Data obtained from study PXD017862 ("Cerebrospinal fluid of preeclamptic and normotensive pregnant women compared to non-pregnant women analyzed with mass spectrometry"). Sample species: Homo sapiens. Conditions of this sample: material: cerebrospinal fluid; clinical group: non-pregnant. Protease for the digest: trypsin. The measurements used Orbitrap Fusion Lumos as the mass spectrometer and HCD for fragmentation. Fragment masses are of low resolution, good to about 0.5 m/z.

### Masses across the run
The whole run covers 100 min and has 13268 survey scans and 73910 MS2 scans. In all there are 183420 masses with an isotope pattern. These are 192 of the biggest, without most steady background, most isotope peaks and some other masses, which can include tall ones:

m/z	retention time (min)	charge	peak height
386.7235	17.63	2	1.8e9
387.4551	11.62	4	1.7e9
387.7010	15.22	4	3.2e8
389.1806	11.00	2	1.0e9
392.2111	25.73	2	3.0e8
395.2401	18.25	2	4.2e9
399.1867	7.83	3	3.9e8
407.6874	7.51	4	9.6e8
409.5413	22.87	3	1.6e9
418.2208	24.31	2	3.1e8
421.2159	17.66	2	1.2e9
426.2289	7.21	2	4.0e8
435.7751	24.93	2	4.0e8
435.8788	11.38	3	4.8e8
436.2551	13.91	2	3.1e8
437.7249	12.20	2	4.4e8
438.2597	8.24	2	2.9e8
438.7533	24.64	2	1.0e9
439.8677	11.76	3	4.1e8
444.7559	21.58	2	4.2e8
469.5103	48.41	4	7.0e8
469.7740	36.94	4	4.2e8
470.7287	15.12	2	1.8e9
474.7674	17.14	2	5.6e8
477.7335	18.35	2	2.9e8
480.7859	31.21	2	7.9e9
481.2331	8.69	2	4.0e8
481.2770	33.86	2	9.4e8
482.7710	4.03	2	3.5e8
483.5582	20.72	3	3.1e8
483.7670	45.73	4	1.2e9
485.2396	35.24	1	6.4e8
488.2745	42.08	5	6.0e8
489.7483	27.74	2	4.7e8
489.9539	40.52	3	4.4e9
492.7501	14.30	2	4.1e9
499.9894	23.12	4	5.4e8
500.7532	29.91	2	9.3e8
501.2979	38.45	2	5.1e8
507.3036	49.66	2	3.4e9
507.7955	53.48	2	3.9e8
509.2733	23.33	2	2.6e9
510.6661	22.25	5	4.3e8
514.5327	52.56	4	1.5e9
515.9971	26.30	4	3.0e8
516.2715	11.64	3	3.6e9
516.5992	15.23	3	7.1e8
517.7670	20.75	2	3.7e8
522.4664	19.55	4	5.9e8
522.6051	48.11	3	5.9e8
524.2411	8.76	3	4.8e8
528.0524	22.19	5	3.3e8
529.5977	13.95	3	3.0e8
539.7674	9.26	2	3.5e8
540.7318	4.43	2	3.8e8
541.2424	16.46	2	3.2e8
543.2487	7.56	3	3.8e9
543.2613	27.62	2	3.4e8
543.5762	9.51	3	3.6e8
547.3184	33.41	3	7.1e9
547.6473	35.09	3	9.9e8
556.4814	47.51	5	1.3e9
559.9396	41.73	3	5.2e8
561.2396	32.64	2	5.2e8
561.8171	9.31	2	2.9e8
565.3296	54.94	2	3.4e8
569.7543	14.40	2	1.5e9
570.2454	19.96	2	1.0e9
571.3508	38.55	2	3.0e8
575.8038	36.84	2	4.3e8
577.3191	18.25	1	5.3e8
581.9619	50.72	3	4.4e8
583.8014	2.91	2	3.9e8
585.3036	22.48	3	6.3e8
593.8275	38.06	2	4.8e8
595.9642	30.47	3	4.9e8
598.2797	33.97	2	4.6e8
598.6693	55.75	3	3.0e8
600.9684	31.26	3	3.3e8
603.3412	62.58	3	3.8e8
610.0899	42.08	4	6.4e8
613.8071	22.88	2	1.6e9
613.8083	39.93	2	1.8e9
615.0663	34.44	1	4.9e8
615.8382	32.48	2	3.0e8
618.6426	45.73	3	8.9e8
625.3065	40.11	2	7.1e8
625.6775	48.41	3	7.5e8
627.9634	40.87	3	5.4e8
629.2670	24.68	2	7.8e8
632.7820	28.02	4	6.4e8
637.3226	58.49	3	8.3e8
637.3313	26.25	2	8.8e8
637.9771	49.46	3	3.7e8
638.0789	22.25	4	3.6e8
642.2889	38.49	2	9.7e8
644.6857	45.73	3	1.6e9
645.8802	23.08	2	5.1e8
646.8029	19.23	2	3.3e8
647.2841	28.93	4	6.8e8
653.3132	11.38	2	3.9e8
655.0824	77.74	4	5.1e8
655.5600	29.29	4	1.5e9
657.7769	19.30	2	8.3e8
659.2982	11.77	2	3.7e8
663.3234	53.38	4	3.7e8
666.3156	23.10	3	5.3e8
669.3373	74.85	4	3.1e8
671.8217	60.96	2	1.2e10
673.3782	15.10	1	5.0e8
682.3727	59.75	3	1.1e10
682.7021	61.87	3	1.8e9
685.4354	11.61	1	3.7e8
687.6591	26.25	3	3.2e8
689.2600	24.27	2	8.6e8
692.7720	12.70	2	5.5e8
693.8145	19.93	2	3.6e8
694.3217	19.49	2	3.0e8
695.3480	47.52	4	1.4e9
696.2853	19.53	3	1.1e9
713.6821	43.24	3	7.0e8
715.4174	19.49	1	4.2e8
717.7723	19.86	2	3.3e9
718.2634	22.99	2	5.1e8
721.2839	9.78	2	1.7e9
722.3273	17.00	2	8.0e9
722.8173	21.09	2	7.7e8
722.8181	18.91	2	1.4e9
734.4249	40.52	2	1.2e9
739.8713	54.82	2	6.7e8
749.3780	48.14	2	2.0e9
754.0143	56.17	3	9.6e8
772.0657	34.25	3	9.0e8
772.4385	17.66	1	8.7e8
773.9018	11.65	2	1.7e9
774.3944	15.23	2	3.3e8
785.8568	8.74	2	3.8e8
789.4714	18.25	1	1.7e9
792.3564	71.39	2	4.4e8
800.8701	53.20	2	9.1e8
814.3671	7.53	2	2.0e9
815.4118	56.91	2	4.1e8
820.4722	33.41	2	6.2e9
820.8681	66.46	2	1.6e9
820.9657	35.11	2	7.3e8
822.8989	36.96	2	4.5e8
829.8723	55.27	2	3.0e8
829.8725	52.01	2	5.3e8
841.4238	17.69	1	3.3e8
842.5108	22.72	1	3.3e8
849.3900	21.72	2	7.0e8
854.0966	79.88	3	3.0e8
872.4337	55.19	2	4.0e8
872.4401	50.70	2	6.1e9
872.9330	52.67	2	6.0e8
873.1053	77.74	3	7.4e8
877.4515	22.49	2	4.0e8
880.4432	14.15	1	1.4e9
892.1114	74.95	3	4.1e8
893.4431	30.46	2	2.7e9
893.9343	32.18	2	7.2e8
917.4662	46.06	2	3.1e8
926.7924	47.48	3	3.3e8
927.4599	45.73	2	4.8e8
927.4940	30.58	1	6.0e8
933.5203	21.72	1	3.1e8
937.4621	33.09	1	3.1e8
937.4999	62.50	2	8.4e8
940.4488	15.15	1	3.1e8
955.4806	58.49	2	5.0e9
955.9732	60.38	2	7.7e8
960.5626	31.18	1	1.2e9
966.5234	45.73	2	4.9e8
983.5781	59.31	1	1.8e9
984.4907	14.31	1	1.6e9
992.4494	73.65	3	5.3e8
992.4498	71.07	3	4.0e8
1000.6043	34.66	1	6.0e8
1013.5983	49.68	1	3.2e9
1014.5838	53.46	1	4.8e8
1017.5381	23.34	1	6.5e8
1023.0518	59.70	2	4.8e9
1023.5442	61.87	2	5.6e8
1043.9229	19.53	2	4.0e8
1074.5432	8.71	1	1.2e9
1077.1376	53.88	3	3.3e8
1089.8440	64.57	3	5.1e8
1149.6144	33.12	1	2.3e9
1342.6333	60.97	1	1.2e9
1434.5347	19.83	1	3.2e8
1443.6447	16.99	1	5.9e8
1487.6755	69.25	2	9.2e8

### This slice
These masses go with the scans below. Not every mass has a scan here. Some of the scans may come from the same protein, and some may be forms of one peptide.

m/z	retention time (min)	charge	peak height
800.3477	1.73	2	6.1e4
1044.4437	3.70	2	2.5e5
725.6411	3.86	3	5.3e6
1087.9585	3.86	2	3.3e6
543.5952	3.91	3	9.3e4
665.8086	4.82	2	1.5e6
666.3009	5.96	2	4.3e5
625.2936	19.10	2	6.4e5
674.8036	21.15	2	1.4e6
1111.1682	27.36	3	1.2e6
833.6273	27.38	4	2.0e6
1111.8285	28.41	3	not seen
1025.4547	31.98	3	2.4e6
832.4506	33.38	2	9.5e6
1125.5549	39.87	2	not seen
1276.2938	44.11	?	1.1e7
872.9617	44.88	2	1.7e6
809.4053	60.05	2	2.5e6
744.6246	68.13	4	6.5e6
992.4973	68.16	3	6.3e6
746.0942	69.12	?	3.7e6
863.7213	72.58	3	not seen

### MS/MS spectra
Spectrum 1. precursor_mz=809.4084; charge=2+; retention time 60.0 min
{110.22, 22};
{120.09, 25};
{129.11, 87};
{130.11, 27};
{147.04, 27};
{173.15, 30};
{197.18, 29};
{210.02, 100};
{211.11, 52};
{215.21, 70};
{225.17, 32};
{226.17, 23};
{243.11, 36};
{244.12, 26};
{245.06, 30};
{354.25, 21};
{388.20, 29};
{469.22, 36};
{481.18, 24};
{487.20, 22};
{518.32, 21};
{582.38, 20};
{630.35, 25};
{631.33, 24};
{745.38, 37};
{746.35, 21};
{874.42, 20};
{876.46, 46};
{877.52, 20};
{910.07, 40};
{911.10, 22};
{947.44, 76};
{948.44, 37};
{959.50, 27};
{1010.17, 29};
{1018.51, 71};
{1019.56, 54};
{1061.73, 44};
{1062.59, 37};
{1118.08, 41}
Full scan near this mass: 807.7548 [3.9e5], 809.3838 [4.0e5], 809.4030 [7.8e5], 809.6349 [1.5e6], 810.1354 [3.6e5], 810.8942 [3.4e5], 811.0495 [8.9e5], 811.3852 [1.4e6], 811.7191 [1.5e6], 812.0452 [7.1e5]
Leading candidate: ELEN(deam)LAAMDLELQK
Estimated probability: 98%
Source protein: Secretogranin-1 (CHGB, P05060)
Annotated peaks:
129.11	y1-H2O
947.44	y8
1018.51	y9
215.21	a2
1019.56	y9 isotope
876.46	y7
948.44	y8 isotope
745.38	y6
243.11	b2
469.22	b4-H2O
225.17	b2-H2O
388.20	y3
147.04	y1
630.35	y5
487.20	b4
746.35	y6 isotope
354.25	b3-H2O
877.52	y7 isotope
582.38	b5-H2O

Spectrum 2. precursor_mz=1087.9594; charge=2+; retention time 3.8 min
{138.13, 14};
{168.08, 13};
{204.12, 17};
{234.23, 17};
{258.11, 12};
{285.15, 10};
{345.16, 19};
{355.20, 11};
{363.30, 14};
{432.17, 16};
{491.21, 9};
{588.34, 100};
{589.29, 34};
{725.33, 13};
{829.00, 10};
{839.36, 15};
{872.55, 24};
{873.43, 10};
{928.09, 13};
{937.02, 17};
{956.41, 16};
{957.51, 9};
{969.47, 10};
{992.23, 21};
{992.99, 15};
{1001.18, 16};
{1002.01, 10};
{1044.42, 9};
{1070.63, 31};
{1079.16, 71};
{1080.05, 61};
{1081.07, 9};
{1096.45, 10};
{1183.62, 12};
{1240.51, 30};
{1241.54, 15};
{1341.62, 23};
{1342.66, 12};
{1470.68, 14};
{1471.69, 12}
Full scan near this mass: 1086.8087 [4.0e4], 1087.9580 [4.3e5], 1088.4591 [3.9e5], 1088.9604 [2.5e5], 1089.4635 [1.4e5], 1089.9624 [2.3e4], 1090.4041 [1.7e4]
Leading candidate: SSQESGEETGSQENHPQESK
Estimated probability: 99%
Source protein: Secretogranin-1 (CHGB, P05060)
Annotated peaks:
588.34	y5
1079.16	precursor-H2O++
589.29	y5 isotope
1240.51	y11
872.55	y16++
1341.62	y12
345.16	y3-H2O
234.23	y2
937.02	y17++
1001.18	y18++
432.17	b4
1241.54	y11 isotope
839.36	y7
363.30	y3
1470.68	y13
725.33	y6
928.09	y17-H2O++
1342.66	y12 isotope
1471.69	y13 isotope
1183.62	y10
285.15	b3-H2O
829.00	y15++
1096.45	y9
491.21	y4
1044.42	y19++

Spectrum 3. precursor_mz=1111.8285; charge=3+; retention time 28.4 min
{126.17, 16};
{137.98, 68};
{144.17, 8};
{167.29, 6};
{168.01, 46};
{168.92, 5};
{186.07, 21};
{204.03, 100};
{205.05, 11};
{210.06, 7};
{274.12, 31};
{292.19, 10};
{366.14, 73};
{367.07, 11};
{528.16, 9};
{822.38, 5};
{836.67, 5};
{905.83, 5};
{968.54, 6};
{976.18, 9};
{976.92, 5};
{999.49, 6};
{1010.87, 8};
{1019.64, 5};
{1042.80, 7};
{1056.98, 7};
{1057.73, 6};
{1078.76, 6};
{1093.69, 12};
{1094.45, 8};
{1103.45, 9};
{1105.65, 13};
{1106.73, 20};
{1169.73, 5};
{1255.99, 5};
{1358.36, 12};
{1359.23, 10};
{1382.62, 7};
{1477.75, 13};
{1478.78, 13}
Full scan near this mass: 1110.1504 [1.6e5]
Leading candidate: none found

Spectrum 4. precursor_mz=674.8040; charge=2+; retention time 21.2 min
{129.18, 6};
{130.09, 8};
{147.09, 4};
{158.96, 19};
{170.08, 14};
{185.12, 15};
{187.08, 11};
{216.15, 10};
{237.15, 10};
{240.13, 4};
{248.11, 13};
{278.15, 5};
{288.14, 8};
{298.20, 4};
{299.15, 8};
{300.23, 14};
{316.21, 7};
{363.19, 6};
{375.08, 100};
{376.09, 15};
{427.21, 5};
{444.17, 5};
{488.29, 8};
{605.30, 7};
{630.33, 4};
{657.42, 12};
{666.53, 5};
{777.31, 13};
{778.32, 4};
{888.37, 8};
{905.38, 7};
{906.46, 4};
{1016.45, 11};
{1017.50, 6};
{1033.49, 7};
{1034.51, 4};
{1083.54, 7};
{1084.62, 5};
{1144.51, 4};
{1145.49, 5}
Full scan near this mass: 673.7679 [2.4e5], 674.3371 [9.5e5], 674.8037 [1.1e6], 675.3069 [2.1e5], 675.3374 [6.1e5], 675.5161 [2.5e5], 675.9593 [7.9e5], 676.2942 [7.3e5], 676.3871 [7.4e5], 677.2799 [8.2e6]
Leading candidate: WQ(deam)QQGDLQ(deam)DTK
Estimated probability: 90%
Competing matches: WQQ(deam)QGDLQ(deam)DTK (confidence 5%)
The peaks do not settle the modification site.
Source protein: Secretogranin-1 (CHGB, P05060)
Annotated peaks for the first candidate:
777.31	y7
248.11	y2
1016.45	y9-NH3
888.37	y8-NH3
288.14	a2
130.09	y1-NH3
299.15	b2-NH3
316.21	b2
905.38	y8
605.30	y5
1033.49	y9
1083.54	b9-H2O
363.19	y3
129.18	y1-H2O
1017.50	y9-NH3 isotope
444.17	b3
427.21	b3-NH3
1145.49	y10-NH3
1084.62	b9-H2O isotope
778.32	y7 isotope
906.46	y8 isotope
1034.51	y9 isotope
298.20	b2-H2O
1144.51	y10-H2O
147.09	y1

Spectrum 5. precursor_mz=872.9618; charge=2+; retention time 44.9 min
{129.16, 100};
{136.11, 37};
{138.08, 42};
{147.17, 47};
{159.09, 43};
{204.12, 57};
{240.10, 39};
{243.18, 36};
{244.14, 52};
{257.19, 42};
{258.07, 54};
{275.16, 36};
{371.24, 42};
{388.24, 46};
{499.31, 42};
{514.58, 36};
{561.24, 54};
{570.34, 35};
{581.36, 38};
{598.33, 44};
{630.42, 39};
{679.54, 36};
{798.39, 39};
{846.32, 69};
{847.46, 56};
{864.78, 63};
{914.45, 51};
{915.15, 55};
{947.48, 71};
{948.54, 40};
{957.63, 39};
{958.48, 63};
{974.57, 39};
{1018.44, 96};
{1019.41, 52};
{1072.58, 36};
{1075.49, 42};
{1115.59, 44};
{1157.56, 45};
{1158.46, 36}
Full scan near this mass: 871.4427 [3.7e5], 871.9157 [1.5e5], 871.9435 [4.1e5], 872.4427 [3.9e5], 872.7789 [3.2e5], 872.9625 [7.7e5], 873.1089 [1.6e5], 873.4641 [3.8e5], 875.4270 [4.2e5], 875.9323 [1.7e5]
Against scan 1, the neutral mass is about 127.11 Da heavier. The peaks in common include scan 1's y1, y3, y5, y8 and y9.
Leading candidate: KELENLAAMDLELQK
Estimated probability: 99%
Source protein: Secretogranin-1 (CHGB, P05060)
Annotated peaks:
129.16	y1-H2O
1018.44	y9
947.48	y8
258.07	b2
1019.41	y9 isotope
147.17	y1
388.24	y3
1115.59	b10
257.19	y2-H2O
371.24	b3
948.54	y8 isotope
630.42	y5
240.10	b2-H2O
798.39	b7
275.16	y2

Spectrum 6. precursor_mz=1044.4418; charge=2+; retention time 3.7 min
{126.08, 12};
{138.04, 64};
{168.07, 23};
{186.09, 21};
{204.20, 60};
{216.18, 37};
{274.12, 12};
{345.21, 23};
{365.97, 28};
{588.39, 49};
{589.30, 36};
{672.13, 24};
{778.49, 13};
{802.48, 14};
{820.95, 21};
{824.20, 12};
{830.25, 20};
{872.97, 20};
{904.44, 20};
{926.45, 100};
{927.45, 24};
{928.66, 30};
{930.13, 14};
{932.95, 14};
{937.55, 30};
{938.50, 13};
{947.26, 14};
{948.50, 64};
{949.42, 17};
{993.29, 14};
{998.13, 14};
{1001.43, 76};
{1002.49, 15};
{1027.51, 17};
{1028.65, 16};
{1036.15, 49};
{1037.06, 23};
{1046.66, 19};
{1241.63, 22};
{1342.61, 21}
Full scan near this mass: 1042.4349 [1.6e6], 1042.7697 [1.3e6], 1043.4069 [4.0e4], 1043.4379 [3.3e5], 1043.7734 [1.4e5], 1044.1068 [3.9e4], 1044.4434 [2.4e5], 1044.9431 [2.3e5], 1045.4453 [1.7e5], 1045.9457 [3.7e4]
Leading candidate: SQESGEETGSQENHPQESK
Estimated probability: 55%
Source protein: Secretogranin-1 (CHGB, P05060), if the peptide is right
Annotated peaks:
588.39	y5
216.18	b2
345.21	b3
830.25	b8-H2O

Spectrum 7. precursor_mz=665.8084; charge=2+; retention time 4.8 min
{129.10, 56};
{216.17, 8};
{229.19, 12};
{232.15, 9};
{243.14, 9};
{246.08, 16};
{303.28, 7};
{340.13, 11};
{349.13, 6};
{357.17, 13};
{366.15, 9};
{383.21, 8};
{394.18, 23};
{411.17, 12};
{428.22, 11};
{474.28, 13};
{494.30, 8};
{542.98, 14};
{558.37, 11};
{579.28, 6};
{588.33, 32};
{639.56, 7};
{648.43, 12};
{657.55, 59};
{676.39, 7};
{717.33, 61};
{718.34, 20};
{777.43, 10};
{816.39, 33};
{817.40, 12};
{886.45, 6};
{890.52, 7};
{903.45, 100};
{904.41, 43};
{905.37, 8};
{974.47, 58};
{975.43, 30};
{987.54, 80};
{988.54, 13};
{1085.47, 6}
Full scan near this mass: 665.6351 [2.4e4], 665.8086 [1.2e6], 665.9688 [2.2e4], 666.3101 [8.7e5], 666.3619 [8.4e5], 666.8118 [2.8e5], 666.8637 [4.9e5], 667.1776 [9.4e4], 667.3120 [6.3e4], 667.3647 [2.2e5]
Leading candidate: GGNQASVENGNAGR
Estimated probability: 99%
Source protein: Extracellular superoxide dismutase [Cu-Zn] (SOD3, P08294)
Annotated peaks:
903.45	y9
717.33	y7
974.47	y10
904.41	y9 isotope
816.39	y8
588.33	y6
975.43	y10 isotope
718.34	y7 isotope
542.98	y11-H2O++
474.28	y5
357.17	b4
229.19	b3
817.40	y8 isotope
411.17	b5-NH3
428.22	b5
340.13	b4-NH3
232.15	y2
303.28	y3
1085.47	y11-NH3

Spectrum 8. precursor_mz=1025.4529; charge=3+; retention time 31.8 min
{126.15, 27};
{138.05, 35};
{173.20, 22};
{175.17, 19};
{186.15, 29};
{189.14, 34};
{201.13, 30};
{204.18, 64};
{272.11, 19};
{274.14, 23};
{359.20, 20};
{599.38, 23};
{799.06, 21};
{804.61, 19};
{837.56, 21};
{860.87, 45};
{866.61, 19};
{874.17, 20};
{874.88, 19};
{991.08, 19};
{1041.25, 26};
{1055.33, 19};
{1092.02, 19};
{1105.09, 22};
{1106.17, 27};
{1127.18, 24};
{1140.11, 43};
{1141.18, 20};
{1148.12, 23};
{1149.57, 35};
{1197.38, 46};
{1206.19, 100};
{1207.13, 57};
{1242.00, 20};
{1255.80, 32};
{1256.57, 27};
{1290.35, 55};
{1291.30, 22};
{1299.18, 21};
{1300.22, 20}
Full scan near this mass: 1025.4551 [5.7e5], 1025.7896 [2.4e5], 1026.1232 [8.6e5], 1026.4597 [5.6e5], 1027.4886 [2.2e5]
Leading candidate: SSQGGSLPSEEKGHPQEESEESNVSMASLG
Estimated probability: 60%
Source protein: Secretogranin-1 (CHGB, P05060), if the peptide is right
Annotated peaks:
1206.19	b23++
1290.35	b25-H2O++
1140.11	b22-H2O++
189.14	y2
1255.80	b24++
1041.25	b20++
599.38	b7-H2O
837.56	b24+++
1299.18	b25++
866.61	b25+++
175.17	b2

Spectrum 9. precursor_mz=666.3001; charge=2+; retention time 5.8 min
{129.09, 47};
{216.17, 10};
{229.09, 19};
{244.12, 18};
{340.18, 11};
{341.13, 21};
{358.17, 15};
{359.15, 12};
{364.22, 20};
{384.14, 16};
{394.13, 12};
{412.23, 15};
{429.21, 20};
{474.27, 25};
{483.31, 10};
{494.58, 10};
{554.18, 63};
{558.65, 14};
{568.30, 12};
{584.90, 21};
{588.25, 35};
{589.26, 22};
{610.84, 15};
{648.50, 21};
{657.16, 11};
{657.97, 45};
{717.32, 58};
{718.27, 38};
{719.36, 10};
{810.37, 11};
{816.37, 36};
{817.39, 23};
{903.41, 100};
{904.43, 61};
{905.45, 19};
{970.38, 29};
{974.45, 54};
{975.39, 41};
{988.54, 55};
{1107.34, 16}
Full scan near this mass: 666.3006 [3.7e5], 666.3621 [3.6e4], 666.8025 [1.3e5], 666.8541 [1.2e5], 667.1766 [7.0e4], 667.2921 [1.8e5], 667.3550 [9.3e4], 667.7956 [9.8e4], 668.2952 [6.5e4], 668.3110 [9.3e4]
Against scan 7, the neutral mass is about 0.98 Da heavier. The peaks in common include scan 7's b3, y5, y6, y7, y8, y9 and y10.
Leading candidate: GGNQ(deam)ASVENGNAGR
Estimated probability: 90%
Competing matches: GGN(deam)QASVENGNAGR (confidence 5%)
The peaks do not settle the modification site.
Source protein: Extracellular superoxide dismutase [Cu-Zn] (SOD3, P08294)
Annotated peaks for the first candidate:
903.41	y9
904.43	y9 isotope
717.32	y7
974.45	y10
975.39	y10 isotope
816.37	y8
588.25	y6
474.27	y5
817.39	y8 isotope
341.13	b4-NH3
429.21	b5
229.09	b3
412.23	b5-NH3
358.17	b4
657.16	precursor-H2O++
340.18	b4-H2O

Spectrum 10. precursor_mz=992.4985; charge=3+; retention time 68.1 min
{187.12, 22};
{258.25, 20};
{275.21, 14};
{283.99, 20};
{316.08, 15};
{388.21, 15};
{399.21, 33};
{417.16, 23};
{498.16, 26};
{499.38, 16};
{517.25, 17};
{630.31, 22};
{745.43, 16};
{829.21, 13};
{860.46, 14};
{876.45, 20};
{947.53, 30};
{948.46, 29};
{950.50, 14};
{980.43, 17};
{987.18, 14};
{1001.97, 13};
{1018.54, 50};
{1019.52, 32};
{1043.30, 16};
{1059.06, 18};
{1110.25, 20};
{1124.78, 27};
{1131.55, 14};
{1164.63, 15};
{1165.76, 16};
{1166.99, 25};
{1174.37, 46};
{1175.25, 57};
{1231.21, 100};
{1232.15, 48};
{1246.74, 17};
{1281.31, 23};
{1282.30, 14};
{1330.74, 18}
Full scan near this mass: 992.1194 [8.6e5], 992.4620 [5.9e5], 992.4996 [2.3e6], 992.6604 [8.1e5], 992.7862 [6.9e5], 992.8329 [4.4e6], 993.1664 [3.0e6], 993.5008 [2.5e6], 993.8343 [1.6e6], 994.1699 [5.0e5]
Relative to scan 1, the neutral mass is about 1357.67 Da heavier. The peaks in common include scan 1's y3, y5, y6, y7, y8 and y9.
Leading candidate: ADQ(deam)TVLTEDEKKELENLAAMDLELQK
Estimated probability: 98%
Source protein: Secretogranin-1 (CHGB, P05060)
Annotated peaks:
1018.54	y9
1174.37	y20++
399.21	b4-H2O
1019.52	y9 isotope
947.53	y8
498.16	b5-H2O
417.16	b4
187.12	b2
630.31	y5
876.45	y7
1330.74	y23++
1059.06	y18++
517.25	y4
745.43	y6
316.08	b3
1164.63	b21-H2O++
388.21	y3
1131.55	y10
275.21	y2
1001.97	y17++

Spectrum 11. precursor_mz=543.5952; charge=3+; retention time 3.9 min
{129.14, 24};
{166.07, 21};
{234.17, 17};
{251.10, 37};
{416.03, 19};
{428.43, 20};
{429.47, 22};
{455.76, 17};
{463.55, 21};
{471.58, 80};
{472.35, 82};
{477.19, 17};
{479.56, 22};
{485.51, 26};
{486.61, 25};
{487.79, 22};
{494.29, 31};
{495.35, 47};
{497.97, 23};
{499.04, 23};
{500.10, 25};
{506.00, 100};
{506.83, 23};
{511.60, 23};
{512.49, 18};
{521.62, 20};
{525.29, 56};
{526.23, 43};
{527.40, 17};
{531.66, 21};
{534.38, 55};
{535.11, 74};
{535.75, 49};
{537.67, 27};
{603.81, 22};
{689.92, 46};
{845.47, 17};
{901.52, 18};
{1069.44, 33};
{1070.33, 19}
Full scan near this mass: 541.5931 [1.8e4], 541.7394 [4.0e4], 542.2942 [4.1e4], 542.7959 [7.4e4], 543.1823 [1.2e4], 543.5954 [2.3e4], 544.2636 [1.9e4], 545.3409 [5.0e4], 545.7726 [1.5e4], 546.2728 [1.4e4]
Leading candidate: LHATHPAGTAHQ(deam)AC(cam)R
Estimated probability: 85%
Source protein: Transmembrane protein 132A (TMEM132A, Q24JP5)
Annotated peaks:
506.00	y14+++
535.11	y4
689.92	y13++
251.10	b2
1069.44	y10
537.67	precursor-H2O+++
479.56	b10++
1070.33	y10 isotope
901.52	y8

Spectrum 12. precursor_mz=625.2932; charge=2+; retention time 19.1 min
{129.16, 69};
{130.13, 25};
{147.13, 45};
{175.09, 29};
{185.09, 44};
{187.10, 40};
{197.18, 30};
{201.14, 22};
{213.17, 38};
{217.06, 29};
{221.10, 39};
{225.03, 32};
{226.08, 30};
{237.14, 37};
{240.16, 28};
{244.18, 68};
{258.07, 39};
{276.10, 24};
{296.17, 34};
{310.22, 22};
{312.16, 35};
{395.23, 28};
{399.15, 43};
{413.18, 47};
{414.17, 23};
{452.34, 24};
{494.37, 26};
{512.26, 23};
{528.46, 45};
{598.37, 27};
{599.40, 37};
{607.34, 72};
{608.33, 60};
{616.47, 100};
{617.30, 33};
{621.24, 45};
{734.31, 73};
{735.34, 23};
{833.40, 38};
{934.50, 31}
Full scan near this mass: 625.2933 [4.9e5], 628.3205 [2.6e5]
Leading candidate: ADQ(deam)TVLTEDEK
Estimated probability: 99%
Source protein: Secretogranin-1 (CHGB, P05060)
Annotated peaks:
616.47	precursor-H2O++
734.31	y6
129.16	y1-H2O
621.24	y5
147.13	y1
399.15	b4-H2O
187.10	b2
833.40	y7
934.50	y8
276.10	y2
735.34	y6 isotope

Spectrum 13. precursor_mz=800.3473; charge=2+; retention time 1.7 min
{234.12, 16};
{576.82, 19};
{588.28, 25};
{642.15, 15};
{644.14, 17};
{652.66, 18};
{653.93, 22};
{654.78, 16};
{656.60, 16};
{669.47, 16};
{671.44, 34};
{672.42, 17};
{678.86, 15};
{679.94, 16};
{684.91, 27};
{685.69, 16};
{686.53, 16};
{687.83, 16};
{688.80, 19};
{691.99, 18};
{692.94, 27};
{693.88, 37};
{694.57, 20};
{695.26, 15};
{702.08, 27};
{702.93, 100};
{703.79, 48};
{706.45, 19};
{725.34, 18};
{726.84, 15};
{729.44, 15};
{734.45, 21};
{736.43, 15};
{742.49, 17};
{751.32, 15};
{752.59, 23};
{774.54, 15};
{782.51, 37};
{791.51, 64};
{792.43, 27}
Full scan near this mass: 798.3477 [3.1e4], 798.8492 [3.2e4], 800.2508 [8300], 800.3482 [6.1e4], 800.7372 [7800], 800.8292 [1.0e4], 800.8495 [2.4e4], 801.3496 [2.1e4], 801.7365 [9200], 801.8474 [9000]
Against scan 2, the neutral mass is about 575.22 Da lighter. The peaks in common include scan 2's y2, y5 and y6.
Leading candidate: EETGSQENHPQESK
Estimated probability: 60%
Source protein: Secretogranin-1 (CHGB, P05060), if the peptide is right
Annotated peaks:
791.51	precursor-H2O++
671.44	y12++
588.28	y5
725.34	y6
234.12	y2

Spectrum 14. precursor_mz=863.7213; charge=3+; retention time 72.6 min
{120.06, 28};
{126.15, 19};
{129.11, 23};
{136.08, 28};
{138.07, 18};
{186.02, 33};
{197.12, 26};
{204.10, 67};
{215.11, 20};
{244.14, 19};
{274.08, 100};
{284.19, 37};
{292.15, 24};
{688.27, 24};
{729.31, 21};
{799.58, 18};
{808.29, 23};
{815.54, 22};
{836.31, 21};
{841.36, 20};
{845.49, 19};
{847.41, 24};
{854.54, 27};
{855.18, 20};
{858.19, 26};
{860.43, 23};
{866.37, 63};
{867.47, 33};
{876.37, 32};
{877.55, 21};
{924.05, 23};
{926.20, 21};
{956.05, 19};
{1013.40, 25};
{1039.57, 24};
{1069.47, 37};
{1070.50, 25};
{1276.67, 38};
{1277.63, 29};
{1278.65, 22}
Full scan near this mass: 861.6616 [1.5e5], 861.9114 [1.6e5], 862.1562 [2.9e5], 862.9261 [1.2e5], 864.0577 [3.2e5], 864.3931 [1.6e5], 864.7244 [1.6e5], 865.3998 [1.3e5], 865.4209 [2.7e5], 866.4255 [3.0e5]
Leading candidate: unidentified

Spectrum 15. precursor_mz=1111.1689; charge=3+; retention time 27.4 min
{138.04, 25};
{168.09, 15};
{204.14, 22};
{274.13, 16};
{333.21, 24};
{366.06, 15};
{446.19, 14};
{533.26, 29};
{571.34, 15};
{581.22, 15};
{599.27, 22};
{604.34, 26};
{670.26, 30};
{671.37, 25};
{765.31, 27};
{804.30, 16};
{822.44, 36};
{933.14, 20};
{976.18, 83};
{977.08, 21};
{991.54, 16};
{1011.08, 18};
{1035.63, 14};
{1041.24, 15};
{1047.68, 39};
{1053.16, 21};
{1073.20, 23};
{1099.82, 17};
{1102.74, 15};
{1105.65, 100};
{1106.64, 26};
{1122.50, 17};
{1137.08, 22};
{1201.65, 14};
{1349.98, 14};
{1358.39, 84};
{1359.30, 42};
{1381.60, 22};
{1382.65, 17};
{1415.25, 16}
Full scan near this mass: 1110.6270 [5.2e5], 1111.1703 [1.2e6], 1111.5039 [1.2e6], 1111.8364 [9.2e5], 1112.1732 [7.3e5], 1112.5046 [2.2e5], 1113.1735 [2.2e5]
Leading candidate: SSQGGSLPSEEKGHPQEESEESNVSMASLGEK
Estimated probability: 99%
Source protein: Secretogranin-1 (CHGB, P05060)
Annotated peaks:
1105.65	b21++
1358.39	y25++
976.18	y18++
822.44	y8
533.26	y5
604.34	y6
333.21	y3
1073.20	y20++
1381.60	b14
1137.08	y21++
599.27	b7-H2O
1053.16	y30+++
933.14	b18++
1122.50	y11
1382.65	b14 isotope
991.54	y28+++
1041.24	b20++
446.19	y4
1201.65	y22++
1035.63	y10 or y19-H2O++

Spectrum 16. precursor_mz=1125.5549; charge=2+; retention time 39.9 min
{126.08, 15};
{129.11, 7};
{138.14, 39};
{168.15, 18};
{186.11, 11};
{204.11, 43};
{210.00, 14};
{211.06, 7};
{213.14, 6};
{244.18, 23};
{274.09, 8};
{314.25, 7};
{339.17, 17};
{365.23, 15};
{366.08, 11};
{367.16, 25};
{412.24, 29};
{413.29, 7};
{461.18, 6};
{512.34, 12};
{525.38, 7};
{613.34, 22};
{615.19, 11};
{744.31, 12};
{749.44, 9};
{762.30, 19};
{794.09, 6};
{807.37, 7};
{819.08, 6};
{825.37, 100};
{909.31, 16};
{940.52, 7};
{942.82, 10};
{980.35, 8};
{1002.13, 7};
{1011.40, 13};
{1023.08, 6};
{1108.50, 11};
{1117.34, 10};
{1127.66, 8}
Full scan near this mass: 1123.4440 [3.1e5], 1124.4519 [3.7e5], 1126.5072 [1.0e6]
Leading candidate: GTAHPGEVTATC(cam)WAQSALPAPK
Estimated probability: 90%
Source protein: Transmembrane protein 132A (TMEM132A, Q24JP5)
Annotated peaks:
412.24	y4
367.16	b4
244.18	y2
339.17	a4
1011.40	y19++
615.19	y11++
942.82	y18++
749.44	b8
525.38	y5
1002.13	y19-H2O++
129.11	y1-H2O
413.29	y4 isotope
213.14	b3-NH3

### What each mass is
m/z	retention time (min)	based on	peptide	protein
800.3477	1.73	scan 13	EETGSQENHPQESK (uncertain)	CHGB, if the peptide is right
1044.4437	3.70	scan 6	SQESGEETGSQENHPQESK (uncertain)	CHGB, if the peptide is right
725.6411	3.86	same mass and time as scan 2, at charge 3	SSQESGEETGSQENHPQESK	CHGB
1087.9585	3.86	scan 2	SSQESGEETGSQENHPQESK	CHGB
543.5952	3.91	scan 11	LHATHPAGTAHQ(deam)AC(cam)R	TMEM132A
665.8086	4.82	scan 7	GGNQASVENGNAGR	SOD3
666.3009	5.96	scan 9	GGNQ(deam)ASVENGNAGR (site uncertain)	SOD3
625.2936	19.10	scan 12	ADQ(deam)TVLTEDEK	CHGB
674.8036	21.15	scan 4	WQ(deam)QQGDLQ(deam)DTK (site uncertain)	CHGB
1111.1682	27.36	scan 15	SSQGGSLPSEEKGHPQEESEESNVSMASLGEK	CHGB
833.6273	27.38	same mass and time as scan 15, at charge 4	SSQGGSLPSEEKGHPQEESEESNVSMASLGEK	CHGB
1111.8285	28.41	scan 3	no label	-
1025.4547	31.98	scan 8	SSQGGSLPSEEKGHPQEESEESNVSMASLG (uncertain)	CHGB, if the peptide is right
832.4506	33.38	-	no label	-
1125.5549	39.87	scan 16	GTAHPGEVTATC(cam)WAQSALPAPK	TMEM132A
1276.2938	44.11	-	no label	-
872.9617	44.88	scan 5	KELENLAAMDLELQK	CHGB
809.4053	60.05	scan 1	ELEN(deam)LAAMDLELQK	CHGB
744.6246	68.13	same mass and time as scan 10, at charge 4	ADQ(deam)TVLTEDEKKELENLAAMDLELQK	CHGB
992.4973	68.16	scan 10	ADQ(deam)TVLTEDEKKELENLAAMDLELQK	CHGB
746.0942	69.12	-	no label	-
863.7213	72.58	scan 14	no label	-

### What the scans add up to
- Scans 1, 2, 4, 5, 10, 12 and 15: 7 peptides of Secretogranin-1 (CHGB, P05060). These scans cover residues 235-254, 293-324, 483-493 and 643-668 of its 677 residues. Scans 6, 8 and 13 may belong here too.
- Scans 11 and 16: 2 peptides of Transmembrane protein 132A (TMEM132A, Q24JP5). These scans cover residues 162-176 and 654-675 of its 1023 residues.